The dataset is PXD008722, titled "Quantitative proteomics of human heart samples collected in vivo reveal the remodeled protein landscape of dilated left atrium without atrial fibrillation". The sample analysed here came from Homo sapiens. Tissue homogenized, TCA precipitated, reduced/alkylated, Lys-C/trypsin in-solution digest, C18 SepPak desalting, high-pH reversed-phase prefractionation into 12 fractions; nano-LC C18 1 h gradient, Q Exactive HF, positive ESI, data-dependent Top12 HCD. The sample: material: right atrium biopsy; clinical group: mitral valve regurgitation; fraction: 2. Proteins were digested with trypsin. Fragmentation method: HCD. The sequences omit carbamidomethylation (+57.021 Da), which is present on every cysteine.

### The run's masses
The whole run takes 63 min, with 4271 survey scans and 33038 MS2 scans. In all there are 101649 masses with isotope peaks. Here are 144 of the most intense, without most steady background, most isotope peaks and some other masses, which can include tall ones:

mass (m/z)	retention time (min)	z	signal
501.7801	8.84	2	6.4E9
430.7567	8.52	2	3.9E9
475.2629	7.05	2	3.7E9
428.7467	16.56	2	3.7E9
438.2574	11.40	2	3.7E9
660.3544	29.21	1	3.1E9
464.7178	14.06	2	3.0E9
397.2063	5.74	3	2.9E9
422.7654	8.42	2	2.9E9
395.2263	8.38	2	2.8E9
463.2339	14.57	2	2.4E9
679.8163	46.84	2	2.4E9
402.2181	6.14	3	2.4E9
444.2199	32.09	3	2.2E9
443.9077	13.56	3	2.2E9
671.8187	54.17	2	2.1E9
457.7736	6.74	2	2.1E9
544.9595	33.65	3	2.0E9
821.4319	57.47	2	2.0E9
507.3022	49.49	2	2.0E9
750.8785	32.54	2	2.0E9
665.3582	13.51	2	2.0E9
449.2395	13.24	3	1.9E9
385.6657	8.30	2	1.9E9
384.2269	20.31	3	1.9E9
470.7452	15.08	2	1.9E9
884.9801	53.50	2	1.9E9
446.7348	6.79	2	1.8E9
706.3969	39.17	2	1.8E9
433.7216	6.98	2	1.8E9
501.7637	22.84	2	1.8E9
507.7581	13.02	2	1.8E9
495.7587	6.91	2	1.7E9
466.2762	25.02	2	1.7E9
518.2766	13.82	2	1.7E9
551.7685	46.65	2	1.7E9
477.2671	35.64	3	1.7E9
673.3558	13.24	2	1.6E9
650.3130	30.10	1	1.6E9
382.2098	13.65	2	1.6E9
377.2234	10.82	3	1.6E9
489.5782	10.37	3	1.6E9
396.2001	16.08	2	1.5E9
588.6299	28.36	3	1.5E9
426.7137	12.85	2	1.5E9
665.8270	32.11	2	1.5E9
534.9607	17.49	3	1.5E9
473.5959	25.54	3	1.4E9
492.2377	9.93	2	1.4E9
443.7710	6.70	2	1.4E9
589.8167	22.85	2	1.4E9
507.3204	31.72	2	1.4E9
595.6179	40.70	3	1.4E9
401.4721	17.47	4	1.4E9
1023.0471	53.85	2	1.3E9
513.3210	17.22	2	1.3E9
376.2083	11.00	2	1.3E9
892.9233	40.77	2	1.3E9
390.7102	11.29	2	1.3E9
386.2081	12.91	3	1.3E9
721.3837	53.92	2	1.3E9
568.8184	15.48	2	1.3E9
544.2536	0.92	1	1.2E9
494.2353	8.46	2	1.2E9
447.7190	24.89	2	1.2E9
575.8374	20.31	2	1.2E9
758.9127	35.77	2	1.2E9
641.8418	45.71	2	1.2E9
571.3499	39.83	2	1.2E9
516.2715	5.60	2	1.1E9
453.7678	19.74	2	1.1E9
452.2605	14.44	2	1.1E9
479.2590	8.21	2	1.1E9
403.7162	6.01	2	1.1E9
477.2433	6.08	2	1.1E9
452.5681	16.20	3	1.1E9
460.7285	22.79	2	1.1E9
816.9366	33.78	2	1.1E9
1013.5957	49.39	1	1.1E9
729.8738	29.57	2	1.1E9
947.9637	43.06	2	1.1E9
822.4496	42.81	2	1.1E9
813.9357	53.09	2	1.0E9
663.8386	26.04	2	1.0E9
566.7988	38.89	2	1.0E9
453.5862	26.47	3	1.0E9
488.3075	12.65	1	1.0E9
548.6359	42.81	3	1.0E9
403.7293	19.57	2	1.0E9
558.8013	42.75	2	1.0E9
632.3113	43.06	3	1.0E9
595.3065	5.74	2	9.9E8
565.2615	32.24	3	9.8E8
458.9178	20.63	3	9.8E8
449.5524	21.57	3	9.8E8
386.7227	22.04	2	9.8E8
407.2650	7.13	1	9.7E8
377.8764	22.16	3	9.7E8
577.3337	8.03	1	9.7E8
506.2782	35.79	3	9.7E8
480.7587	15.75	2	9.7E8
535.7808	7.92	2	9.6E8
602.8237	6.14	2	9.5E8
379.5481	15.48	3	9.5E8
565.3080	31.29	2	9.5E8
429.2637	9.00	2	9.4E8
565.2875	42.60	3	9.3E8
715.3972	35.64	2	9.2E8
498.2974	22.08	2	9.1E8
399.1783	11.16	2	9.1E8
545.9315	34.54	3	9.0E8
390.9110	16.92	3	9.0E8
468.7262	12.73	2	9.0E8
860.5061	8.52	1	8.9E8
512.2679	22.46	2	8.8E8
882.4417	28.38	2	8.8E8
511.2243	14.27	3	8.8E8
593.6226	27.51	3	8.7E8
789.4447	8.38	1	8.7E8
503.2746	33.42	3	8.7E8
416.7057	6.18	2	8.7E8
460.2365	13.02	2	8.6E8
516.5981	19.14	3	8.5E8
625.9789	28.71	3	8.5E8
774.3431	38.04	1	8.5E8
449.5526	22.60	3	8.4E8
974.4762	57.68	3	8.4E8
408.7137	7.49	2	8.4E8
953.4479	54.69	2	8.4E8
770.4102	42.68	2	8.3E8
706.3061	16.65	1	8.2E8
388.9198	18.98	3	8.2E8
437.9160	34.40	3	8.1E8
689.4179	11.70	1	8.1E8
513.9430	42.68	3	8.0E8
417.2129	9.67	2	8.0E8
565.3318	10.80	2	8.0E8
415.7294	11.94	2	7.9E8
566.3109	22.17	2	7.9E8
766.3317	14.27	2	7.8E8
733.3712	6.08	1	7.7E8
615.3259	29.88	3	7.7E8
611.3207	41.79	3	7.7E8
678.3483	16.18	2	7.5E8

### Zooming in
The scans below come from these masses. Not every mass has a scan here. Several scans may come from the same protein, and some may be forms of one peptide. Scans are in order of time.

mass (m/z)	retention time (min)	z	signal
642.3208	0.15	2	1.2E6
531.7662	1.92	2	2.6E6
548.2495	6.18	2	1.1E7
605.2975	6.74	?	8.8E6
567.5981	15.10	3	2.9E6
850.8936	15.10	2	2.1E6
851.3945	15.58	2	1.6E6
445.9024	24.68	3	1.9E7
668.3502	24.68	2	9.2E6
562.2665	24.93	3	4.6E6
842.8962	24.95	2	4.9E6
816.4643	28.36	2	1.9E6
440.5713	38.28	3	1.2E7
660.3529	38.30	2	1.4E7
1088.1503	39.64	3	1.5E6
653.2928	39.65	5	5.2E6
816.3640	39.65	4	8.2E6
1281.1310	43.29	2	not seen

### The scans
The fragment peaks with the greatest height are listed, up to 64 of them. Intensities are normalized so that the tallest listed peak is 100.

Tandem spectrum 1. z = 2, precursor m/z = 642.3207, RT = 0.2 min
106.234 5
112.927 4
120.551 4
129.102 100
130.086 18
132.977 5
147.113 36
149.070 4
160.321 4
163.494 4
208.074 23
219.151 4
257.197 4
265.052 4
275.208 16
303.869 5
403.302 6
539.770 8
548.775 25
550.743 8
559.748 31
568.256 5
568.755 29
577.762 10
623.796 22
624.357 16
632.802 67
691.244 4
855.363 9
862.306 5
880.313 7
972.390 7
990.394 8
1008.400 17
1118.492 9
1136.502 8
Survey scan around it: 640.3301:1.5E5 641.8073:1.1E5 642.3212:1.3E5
Assignments: no assignments
Plausible peptides: no confident match

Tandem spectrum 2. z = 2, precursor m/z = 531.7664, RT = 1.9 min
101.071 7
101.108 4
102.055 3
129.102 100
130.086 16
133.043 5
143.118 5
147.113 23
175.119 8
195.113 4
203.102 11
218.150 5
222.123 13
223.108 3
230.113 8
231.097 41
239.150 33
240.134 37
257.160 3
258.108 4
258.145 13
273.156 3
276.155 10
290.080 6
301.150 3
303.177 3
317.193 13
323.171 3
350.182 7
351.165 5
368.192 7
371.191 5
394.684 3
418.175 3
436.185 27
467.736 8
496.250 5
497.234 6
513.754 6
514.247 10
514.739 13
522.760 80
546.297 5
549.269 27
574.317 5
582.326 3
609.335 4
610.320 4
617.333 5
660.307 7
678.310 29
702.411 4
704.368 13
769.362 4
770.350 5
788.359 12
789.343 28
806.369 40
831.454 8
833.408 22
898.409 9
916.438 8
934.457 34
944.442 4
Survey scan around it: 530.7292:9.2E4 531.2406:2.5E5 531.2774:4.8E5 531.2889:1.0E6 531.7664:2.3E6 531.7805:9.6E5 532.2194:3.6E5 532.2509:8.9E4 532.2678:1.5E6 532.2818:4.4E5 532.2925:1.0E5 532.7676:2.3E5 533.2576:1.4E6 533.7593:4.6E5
Assignments: 101.071 (a1) | 101.108 (imm(K)) | 102.055 (imm(E)) | 129.102 (y1-H2O) | 130.086 (y1-NH3) | 133.043 (imm(C(cam))) | 147.113 (y1) | 230.113 (internal QE-CO) | 239.150 (b2-H2O) | 240.134 (b2-NH3) | 257.160 (b2) | 258.108 (internal QE) | 258.145 (y2-H2O) | 276.155 (y2) | 290.080 (internal CE) | 368.192 (b3-NH3) | 371.191 (internal QEL) | 394.684 (y6-H2O++) | 418.175 (y3-H2O) | 436.185 (y3) | 467.736 (y7++) | 496.250 (b4-H2O) | 497.234 (b4-NH3) | 522.760 (prec-H2O++) | 549.269 (y4) | 609.335 (b5-H2O) | 610.320 (b5-NH3) | 660.307 (y5-H2O) | 678.310 (y5) | 769.362 (b6-H2O) | 770.350 (b6-NH3) | 788.359 (y6-H2O) | 789.343 (y6-NH3) | 806.369 (y6) | 898.409 (b7-H2O) | 934.457 (y7)
Plausible peptides:
1. QKQELCEK: near certain

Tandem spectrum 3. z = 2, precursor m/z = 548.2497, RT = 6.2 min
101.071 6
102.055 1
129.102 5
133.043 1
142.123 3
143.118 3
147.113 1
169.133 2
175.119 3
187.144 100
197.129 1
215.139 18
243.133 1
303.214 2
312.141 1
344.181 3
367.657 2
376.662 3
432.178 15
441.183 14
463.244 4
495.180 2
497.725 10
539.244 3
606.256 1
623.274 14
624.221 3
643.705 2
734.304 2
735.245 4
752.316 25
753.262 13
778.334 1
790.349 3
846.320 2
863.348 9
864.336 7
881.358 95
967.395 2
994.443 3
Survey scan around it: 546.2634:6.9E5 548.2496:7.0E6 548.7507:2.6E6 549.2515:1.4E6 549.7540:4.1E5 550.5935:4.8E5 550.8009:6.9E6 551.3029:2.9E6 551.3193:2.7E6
Assignments: 102.055 (imm(E)) | 129.102 (y1-H2O) | 133.043 (imm(C(cam))) | 147.113 (y1) | 187.144 (a2) | 197.129 (b2-H2O) | 215.139 (b2) | 243.133 (internal IE) | 303.214 (y2) | 312.141 (y4++) | 344.181 (b3) | 367.657 (y5-H2O++) | 376.662 (y5++) | 432.178 (y6-H2O++) | 441.183 (y6++) | 463.244 (y3) | 497.725 (y7++) | 539.244 (prec-H2O++) | 623.274 (y4) | 734.304 (y5-H2O) | 752.316 (y5) | 863.348 (y6-H2O) | 864.336 (y6-NH3) | 881.358 (y6) | 994.443 (y7)
Plausible peptides:
1. TIEECCRK: near certain

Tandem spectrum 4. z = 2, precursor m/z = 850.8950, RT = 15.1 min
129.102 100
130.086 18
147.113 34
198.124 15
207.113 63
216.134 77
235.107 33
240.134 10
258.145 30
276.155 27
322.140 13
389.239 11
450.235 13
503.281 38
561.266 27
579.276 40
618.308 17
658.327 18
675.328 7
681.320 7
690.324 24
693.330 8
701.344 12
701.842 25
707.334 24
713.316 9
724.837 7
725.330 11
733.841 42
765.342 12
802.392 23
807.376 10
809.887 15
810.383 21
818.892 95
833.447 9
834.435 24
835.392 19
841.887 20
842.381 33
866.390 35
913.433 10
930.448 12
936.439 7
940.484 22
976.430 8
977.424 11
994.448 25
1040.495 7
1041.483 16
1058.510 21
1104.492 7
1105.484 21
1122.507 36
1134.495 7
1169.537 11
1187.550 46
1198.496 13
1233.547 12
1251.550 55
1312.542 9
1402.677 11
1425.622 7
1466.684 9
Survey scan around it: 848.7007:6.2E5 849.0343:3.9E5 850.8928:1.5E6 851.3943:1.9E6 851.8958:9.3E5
Assignments: 129.102 (y1-H2O) | 130.086 (y1-NH3) | 147.113 (y1) | 198.124 (internal SK-H2O) | 207.113 (a2) | 216.134 (internal SK) | 235.107 (b2) | 258.145 (y2-H2O) | 276.155 (y2) | 322.140 (b3) | 389.239 (y3) | 450.235 (b4) | 503.281 (y4) | 561.266 (b5-H2O) | 579.276 (b5) | 618.308 (y5) | 658.327 (y11-CH4SO++) | 681.320 (y11-H2O++) | 690.324 (y11++) | 701.344 (y6-CH4SO) | 701.842 (y12-CH4SO++) | 707.334 (b6) | 713.316 (b12++) | 724.837 (y12-H2O++) | 725.330 (y12-NH3++) | 733.841 (y12++) | 765.342 (y6) | 802.392 (y7-CH4SO) | 807.376 (y13++) | 818.892 (prec-CH4SO++) | 835.392 (b7) | 841.887 (prec-H2O++) | 842.381 (prec-NH3++) | 866.390 (y7) | 930.448 (y8-CH4SO) | 936.439 (b8) | 976.430 (y8-H2O) | 977.424 (y8-NH3) | 994.448 (y8) | 1058.510 (y9-CH4SO) | 1104.492 (y9-H2O) | 1105.484 (y9-NH3) | 1122.507 (y9) | 1187.550 (y10-CH4SO) | 1198.496 (b10) | 1233.547 (y10-H2O) | 1251.550 (y10) | 1312.542 (b11) | 1402.677 (y12-CH4SO) | 1425.622 (b12) | 1466.684 (y12)
Plausible peptides:
1. SFSKEQQTM(+15.99)DNLEK: near certain

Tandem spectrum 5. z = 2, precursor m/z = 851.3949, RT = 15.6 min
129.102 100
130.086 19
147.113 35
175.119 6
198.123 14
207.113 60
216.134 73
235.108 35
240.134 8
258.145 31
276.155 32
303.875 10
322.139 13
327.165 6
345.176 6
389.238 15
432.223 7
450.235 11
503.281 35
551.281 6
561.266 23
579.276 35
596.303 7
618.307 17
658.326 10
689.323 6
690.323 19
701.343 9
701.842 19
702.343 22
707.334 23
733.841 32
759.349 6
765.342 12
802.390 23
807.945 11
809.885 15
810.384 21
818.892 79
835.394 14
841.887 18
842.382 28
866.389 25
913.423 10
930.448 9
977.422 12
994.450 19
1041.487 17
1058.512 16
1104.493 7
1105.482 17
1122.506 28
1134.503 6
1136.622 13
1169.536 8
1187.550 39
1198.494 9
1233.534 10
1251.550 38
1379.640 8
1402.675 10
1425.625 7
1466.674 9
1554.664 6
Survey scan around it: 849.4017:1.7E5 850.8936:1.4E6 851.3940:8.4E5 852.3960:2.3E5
Assignments: 129.102 (y1-H2O) | 130.086 (y1-NH3) | 147.113 (y1) | 198.123 (internal SK-H2O) | 207.113 (a2) | 216.134 (internal SK) | 235.108 (b2) | 258.145 (y2-H2O) | 276.155 (y2) | 322.139 (b3) | 327.165 (internal SKE-H2O) | 345.176 (internal SKE) | 389.238 (y3) | 432.223 (b4-H2O) | 450.235 (b4) | 503.281 (y4) | 551.281 (a5) | 561.266 (b5-H2O) | 579.276 (b5) | 618.307 (y5) | 658.326 (y11-CH4SO++) | 689.323 (b6-H2O) | 690.323 (y11++) | 701.343 (y6-CH4SO) | 701.842 (y12-CH4SO++) | 702.343 (y12-CH4SO++ isotope) | 707.334 (b6) | 733.841 (y12++) | 765.342 (y6) | 802.390 (y7-CH4SO) | 818.892 (prec-CH4SO++) | 835.394 (b7) | 841.887 (prec-H2O++) | 842.382 (prec-NH3++) | 866.389 (y7) | 930.448 (y8-CH4SO) | 977.422 (y8-NH3) | 994.450 (y8) | 1058.512 (y9-CH4SO) | 1104.493 (y9-H2O) | 1105.482 (y9-NH3) | 1122.506 (y9) | 1134.503 (b10-CH4SO) | 1187.550 (y10-CH4SO) | 1198.494 (b10) | 1233.534 (y10-H2O) | 1251.550 (y10) | 1379.640 (y11) | 1402.675 (y12-CH4SO) | 1425.625 (b12) | 1466.674 (y12) | 1554.664 (b13)
Plausible peptides:
1. SFSKEQQTM(+15.99)DNLEK with an M+1 precursor: near certain

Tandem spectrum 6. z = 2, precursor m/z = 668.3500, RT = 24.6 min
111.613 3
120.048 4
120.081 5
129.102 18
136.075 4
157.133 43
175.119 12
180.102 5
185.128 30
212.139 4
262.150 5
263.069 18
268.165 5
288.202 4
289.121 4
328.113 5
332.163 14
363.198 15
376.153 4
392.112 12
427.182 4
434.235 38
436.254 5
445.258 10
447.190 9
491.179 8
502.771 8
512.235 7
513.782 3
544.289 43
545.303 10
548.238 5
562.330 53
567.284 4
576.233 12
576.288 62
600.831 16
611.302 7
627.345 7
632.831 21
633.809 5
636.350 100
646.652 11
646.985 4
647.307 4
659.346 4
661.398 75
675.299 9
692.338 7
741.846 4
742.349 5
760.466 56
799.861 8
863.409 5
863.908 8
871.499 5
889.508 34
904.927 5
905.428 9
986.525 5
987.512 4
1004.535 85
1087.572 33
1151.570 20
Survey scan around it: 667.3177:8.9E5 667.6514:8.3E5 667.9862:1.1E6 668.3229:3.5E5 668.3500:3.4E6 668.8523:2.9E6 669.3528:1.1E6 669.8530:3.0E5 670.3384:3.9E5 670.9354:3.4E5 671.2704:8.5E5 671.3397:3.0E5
Assignments: 157.133 (a2) | 175.119 (y1) | 185.128 (b2) | 262.150 (y2) | 263.069 (internal M(+15.99)D) | 268.165 (b3-CH4SO) | 332.163 (b3) | 363.198 (y3) | 376.153 (internal LM(+15.99)D) | 392.112 (internal M(+15.99)DE) | 434.235 (y4) | 436.254 (y8-H2O++) | 445.258 (y8++) | 447.190 (b4) | 491.179 (internal M(+15.99)DEV) | 502.771 (y9++) | 512.235 (b5-CH4SO) | 544.289 (y10-CH4SO++) | 545.303 (y5-NH3) | 548.238 (a5) | 562.330 (y5) | 567.284 (y10-H2O++) | 576.233 (b5) | 576.288 (y10++) | 600.831 (y11-CH4SO++) | 611.302 (b6-CH4SO) | 632.831 (y11++) | 636.350 (prec-CH4SO++) | 647.307 (a6) | 659.346 (prec-H2O++) | 661.398 (y6) | 675.299 (b6) | 760.466 (y7) | 871.499 (y8-H2O) | 889.508 (y8) | 986.525 (y9-H2O) | 987.512 (y9-NH3) | 1004.535 (y9) | 1087.572 (y10-CH4SO) | 1151.570 (y10)
Plausible peptides:
1. ALM(+15.99)DEVVKATSR: near certain

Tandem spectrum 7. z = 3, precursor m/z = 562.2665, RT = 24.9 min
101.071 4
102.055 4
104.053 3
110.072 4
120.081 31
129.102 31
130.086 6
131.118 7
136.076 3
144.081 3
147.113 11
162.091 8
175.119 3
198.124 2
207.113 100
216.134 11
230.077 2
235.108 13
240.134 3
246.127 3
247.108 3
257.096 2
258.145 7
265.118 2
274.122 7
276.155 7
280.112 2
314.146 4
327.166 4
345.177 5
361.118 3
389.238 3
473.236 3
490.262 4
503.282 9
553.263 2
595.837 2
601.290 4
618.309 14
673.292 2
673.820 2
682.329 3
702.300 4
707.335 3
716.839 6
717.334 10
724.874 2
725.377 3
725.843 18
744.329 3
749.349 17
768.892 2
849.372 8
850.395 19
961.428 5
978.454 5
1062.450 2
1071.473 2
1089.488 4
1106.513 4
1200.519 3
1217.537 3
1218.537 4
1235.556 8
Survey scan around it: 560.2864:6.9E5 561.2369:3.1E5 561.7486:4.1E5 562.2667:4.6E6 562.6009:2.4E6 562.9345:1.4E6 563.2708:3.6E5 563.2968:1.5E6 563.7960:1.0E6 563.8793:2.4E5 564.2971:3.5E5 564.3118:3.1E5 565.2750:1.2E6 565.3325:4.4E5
Against scan 4, this peptide measures about 16.00 Da lighter. Recurring here: scan 4's b2, b6, y1, y2, y3, y4 and y5. Shifted by that mass: that scan's y6 to 749.349, y7 to 850.395, y8 to 978.454, y9 to 1106.513, y10 to 1235.556.
Assignments: 101.071 (imm(Q)) | 102.055 (imm(E)) | 104.053 (imm(M)) | 120.081 (imm(F)) | 129.102 (y1-H2O) | 130.086 (y1-NH3) | 147.113 (y1) | 198.124 (internal SK-H2O) | 207.113 (a2) | 216.134 (internal SK) | 230.077 (internal DN) | 235.108 (b2) | 258.145 (y2-H2O) | 276.155 (y2) | 327.166 (internal SKE-H2O) | 345.177 (internal SKE) | 361.118 (internal MDN) | 389.238 (y3) | 473.236 (internal SKEQ) | 503.282 (y4) | 618.309 (y5) | 673.820 (y11-NH3++) | 682.329 (y11++) | 707.335 (b6) | 716.839 (y12-H2O++) | 717.334 (y12-NH3++) | 725.843 (y12++) | 749.349 (y6) | 850.395 (y7) | 961.428 (y8-NH3) | 978.454 (y8) | 1089.488 (y9-NH3) | 1106.513 (y9) | 1217.537 (y10-H2O) | 1218.537 (y10-NH3) | 1235.556 (y10)
Plausible peptides:
1. SFSKEQQTMDNLEK: near certain

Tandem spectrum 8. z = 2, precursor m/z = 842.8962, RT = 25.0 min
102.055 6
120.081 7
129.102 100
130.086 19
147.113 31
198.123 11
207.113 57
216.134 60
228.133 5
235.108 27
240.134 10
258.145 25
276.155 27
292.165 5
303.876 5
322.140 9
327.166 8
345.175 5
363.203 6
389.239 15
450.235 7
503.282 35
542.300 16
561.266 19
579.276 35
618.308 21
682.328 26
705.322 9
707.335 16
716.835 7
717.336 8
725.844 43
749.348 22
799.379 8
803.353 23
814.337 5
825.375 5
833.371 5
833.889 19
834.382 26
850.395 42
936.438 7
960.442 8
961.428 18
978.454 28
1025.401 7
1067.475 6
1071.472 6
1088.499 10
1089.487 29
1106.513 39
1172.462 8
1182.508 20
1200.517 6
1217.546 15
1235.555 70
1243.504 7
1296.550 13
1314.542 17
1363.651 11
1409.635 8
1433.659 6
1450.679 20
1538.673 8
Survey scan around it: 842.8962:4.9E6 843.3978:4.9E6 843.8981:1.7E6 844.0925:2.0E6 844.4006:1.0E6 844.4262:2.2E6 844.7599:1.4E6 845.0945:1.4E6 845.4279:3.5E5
Same neutral mass as scan 7, at another charge and at about the same time. The peaks in common include scan 7's y5, y6, y7, y8, y9, y10, y11++ and y12++.
Assignments: 102.055 (imm(E)) | 120.081 (imm(F)) | 129.102 (y1-H2O) | 130.086 (y1-NH3) | 147.113 (y1) | 198.123 (internal SK-H2O) | 207.113 (a2) | 216.134 (internal SK) | 228.133 (internal NL) | 235.108 (b2) | 258.145 (y2-H2O) | 276.155 (y2) | 322.140 (b3) | 327.166 (internal SKE-H2O) | 345.175 (internal SKE) | 363.203 (internal FSK) | 389.239 (y3) | 450.235 (b4) | 503.282 (y4) | 561.266 (b5-H2O) | 579.276 (b5) | 618.308 (y5) | 682.328 (y11++) | 705.322 (b12++) | 707.335 (b6) | 716.835 (y12-H2O++) | 717.336 (y12-NH3++) | 725.844 (y12++) | 749.348 (y6) | 799.379 (y13++) | 833.371 (y7-NH3) | 833.889 (prec-H2O++) | 834.382 (prec-NH3++) | 850.395 (y7) | 936.438 (b8) | 960.442 (y8-H2O) | 961.428 (y8-NH3) | 978.454 (y8) | 1067.475 (b9) | 1088.499 (y9-H2O) | 1089.487 (y9-NH3) | 1106.513 (y9) | 1182.508 (b10) | 1217.546 (y10-H2O) | 1235.555 (y10) | 1296.550 (b11) | 1363.651 (y11) | 1409.635 (b12) | 1433.659 (y12-NH3) | 1450.679 (y12) | 1538.673 (b13)
Plausible peptides:
1. SFSKEQQTMDNLEK: near certain

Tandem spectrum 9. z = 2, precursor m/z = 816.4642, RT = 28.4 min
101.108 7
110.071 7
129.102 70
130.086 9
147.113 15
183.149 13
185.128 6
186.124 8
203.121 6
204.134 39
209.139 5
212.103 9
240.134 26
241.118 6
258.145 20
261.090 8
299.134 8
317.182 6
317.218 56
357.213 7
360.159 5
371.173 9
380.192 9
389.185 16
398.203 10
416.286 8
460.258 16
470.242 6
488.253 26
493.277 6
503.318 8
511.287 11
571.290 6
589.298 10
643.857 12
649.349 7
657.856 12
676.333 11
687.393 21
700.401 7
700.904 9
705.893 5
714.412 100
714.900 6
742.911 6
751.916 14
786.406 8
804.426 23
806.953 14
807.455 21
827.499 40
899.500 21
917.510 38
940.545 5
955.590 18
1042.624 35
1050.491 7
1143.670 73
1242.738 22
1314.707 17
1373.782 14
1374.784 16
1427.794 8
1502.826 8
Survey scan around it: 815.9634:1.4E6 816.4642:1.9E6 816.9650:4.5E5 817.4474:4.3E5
Assignments: 101.108 (a1) | 129.102 (y1-H2O) | 130.086 (y1-NH3) | 147.113 (y1) | 186.124 (y2-H2O) | 204.134 (y2) | 212.103 (internal PN) | 240.134 (b2-H2O) | 241.118 (b2-NH3) | 258.145 (b2) | 261.090 (internal EM) | 299.134 (internal PNS) | 317.182 (internal TSK) | 317.218 (y3) | 357.213 (internal SVLG) | 360.159 (internal EMV) | 371.173 (b3-H2O) | 389.185 (b3) | 398.203 (internal PNSV) | 416.286 (y4) | 460.258 (a4) | 470.242 (b4-H2O) | 488.253 (b4) | 503.318 (y5) | 511.287 (internal PNSVL) | 571.290 (b5-H2O) | 589.298 (b5) | 649.349 (b12-NH3++) | 657.856 (b12++) | 676.333 (b6) | 687.393 (y13++) | 714.412 (y7) | 742.911 (b14++) | 751.916 (y14++) | 804.426 (b7) | 806.953 (prec-H2O++) | 807.455 (prec-NH3++) | 827.499 (y8) | 899.500 (b8-H2O) | 917.510 (b8) | 955.590 (y9) | 1042.624 (y10) | 1143.670 (y11) | 1242.738 (y12) | 1314.707 (b12) | 1373.782 (y13) | 1374.784 (y13 isotope) | 1427.794 (b13) | 1502.826 (y14)
Plausible peptides:
1. KEMVTSKLPNSVLGK with an M+1 precursor: near certain

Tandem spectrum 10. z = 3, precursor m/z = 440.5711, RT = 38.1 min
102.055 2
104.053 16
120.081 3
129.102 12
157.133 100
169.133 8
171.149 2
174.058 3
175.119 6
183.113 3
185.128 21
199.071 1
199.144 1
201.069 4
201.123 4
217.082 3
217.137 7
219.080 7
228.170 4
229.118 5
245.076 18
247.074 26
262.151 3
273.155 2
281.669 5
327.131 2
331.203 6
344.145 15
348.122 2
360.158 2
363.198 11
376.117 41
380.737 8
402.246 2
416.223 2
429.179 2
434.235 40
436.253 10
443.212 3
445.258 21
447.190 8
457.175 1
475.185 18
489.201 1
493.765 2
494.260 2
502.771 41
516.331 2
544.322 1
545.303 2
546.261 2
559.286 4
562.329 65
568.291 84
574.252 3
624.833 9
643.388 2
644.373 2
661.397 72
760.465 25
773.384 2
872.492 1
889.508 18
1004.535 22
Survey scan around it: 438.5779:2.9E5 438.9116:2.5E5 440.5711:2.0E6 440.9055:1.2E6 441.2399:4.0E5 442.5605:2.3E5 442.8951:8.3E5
Compared with scan 6, this peptide measures about 15.99 Da lighter. Shared peaks include scan 6's y4, y5, y6, y7, y8, y8++, y9 and y9++. Moved by the same mass, divided by the ion's charge: scan 6's y10++ to 568.291, y11++ to 624.833.
Assignments: 102.055 (imm(E)) | 104.053 (imm(M)) | 157.133 (a2) | 171.149 (internal VV-CO) | 175.119 (y1) | 185.128 (b2) | 199.144 (internal VV) | 201.123 (internal EV-CO) | 217.082 (internal DE-CO) | 219.080 (internal MD-CO) | 228.170 (internal VK) | 229.118 (internal EV) | 245.076 (internal DE) | 247.074 (internal MD) | 262.151 (y2) | 273.155 (y5-NH3++) | 281.669 (y5++) | 331.203 (y6++) | 344.145 (internal DEV) | 360.158 (internal LMD) | 363.198 (y3) | 376.117 (internal MDE) | 380.737 (y7++) | 416.223 (y4-H2O) | 434.235 (y4) | 436.253 (y8-H2O++) | 443.212 (internal DEVV) | 445.258 (y8++) | 475.185 (internal MDEV) | 489.201 (internal LMDE) | 493.765 (y9-H2O++) | 494.260 (y9-NH3++) | 502.771 (y9++) | 544.322 (y5-H2O) | 545.303 (y5-NH3) | 559.286 (y10-H2O++) | 562.329 (y5) | 568.291 (y10++) | 624.833 (y11++) | 643.388 (y6-H2O) | 644.373 (y6-NH3) | 661.397 (y6) | 760.465 (y7) | 889.508 (y8) | 1004.535 (y9)
Plausible peptides:
1. ALMDEVVKATSR: near certain

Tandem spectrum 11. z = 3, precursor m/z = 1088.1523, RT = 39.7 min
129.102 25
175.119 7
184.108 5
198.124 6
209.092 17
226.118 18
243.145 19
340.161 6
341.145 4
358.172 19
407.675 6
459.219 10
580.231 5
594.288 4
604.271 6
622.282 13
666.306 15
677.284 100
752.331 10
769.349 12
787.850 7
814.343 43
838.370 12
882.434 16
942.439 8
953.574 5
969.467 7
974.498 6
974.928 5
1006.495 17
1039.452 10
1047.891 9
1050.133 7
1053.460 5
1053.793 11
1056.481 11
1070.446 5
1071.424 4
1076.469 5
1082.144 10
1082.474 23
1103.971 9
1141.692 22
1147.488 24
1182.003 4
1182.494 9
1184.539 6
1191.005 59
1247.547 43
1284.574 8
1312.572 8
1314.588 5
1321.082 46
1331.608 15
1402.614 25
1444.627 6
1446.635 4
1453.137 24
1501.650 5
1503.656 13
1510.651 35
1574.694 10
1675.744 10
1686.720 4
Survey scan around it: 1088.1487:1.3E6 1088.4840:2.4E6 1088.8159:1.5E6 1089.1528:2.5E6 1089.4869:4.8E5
Assignments: 175.119 (y1) | 226.118 (b2-NH3) | 243.145 (b2) | 340.161 (b3-H2O) | 341.145 (b3-NH3) | 358.172 (b3) | 407.675 (y6++) | 459.219 (b4) | 580.231 (y4) | 594.288 (a5) | 604.271 (b5-H2O) | 622.282 (b5) | 666.306 (y10++) | 677.284 (y5) | 752.331 (y12++) | 769.349 (b6) | 787.850 (y13++) | 814.343 (y6) | 838.370 (y14++) | 882.434 (b7) | 942.439 (y7) | 969.467 (b8) | 974.928 (y16++) | 1039.452 (y17++) | 1050.133 (y26+++) | 1082.144 (prec-H2O+++) | 1082.474 (prec-NH3+++) | 1147.488 (y19++) | 1182.003 (y20-H2O++) | 1182.494 (y20-NH3++) | 1184.539 (y9) | 1191.005 (y20++) | 1247.547 (y21++) | 1284.574 (b22-H2O++) | 1312.572 (y22-NH3++) | 1314.588 (b11) | 1321.082 (y22++) | 1331.608 (y10) | 1402.614 (y23++) | 1444.627 (y24-NH3++) | 1446.635 (y11) | 1453.137 (y24++) | 1501.650 (y25-H2O++) | 1503.656 (y12) | 1510.651 (y25++) | 1574.694 (y13) | 1675.744 (y14)
Plausible peptides:
1. NKDTYFLSSEECITAGDFQNKHPNMCR: near certain

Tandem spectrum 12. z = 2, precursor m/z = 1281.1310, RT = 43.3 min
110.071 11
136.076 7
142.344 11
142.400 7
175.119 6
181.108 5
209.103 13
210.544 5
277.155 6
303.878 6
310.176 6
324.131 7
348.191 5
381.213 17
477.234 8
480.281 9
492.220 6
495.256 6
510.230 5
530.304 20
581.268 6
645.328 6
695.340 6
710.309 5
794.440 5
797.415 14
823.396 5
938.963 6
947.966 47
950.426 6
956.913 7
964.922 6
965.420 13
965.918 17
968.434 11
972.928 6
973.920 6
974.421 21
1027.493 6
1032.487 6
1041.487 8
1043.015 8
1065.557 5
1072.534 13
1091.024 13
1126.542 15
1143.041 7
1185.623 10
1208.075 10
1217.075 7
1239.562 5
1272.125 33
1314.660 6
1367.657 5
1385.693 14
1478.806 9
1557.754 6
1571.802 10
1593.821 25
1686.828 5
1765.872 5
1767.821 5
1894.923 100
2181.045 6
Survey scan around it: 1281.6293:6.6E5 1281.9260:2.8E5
Assignments: 136.076 (imm(Y)) | 277.155 (b2) | 310.176 (y2) | 348.191 (b3) | 381.213 (y3) | 477.234 (b4) | 480.281 (y4) | 695.340 (b6) | 794.440 (y7) | 797.415 (y14++) | 950.426 (b9-H2O) | 968.434 (b9) | 1032.487 (b19-H2O++) | 1041.487 (b19++) | 1043.015 (y19++) | 1065.557 (y10) | 1091.024 (b20++) | 1126.542 (b21++) | 1208.075 (b22++) | 1239.562 (b11) | 1272.125 (prec-H2O++) | 1367.657 (b12) | 1478.806 (y13) | 1593.821 (y14) | 1765.872 (y16) | 1767.821 (b16) | 2181.045 (b20)
Plausible peptides:
1. YLAEFATGN(+0.98)DRKEAAENSLVAYK: near certain

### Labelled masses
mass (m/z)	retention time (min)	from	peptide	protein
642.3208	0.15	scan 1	unassigned	-
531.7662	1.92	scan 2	QKQELCEK	TRIM55
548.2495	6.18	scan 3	TIEECCRK	TRIM55
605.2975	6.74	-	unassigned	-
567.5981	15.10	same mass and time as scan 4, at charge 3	SFSKEQQTM(+15.99)DNLEK	TRIM55
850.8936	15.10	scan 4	SFSKEQQTM(+15.99)DNLEK	TRIM55
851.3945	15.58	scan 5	SFSKEQQTM(+15.99)DNLEK with an M+1 precursor	TRIM55
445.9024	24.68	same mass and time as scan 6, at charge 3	ALM(+15.99)DEVVKATSR	PGK1
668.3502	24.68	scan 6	ALM(+15.99)DEVVKATSR	PGK1
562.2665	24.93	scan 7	SFSKEQQTMDNLEK	TRIM55
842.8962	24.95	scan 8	SFSKEQQTMDNLEK	TRIM55
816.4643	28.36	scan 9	KEMVTSKLPNSVLGK with an M+1 precursor	EHD4
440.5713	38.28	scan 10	ALMDEVVKATSR	PGK1
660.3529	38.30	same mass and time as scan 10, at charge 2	ALMDEVVKATSR	PGK1
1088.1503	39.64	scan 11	NKDTYFLSSEECITAGDFQNKHPNMCR	NPLOC4
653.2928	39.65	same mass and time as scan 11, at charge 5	NKDTYFLSSEECITAGDFQNKHPNMCR	NPLOC4
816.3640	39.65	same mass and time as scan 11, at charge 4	NKDTYFLSSEECITAGDFQNKHPNMCR	NPLOC4
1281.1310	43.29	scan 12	YLAEFATGN(+0.98)DRKEAAENSLVAYK	YWHAE

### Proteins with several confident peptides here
- Scans 2, 3, 4, 5, 7 and 8: 3 peptides of Tripartite motif-containing protein 55 (TRIM55, Q9BYV6). These scans cover residues 9-22 and 199-214 of its 548 residues.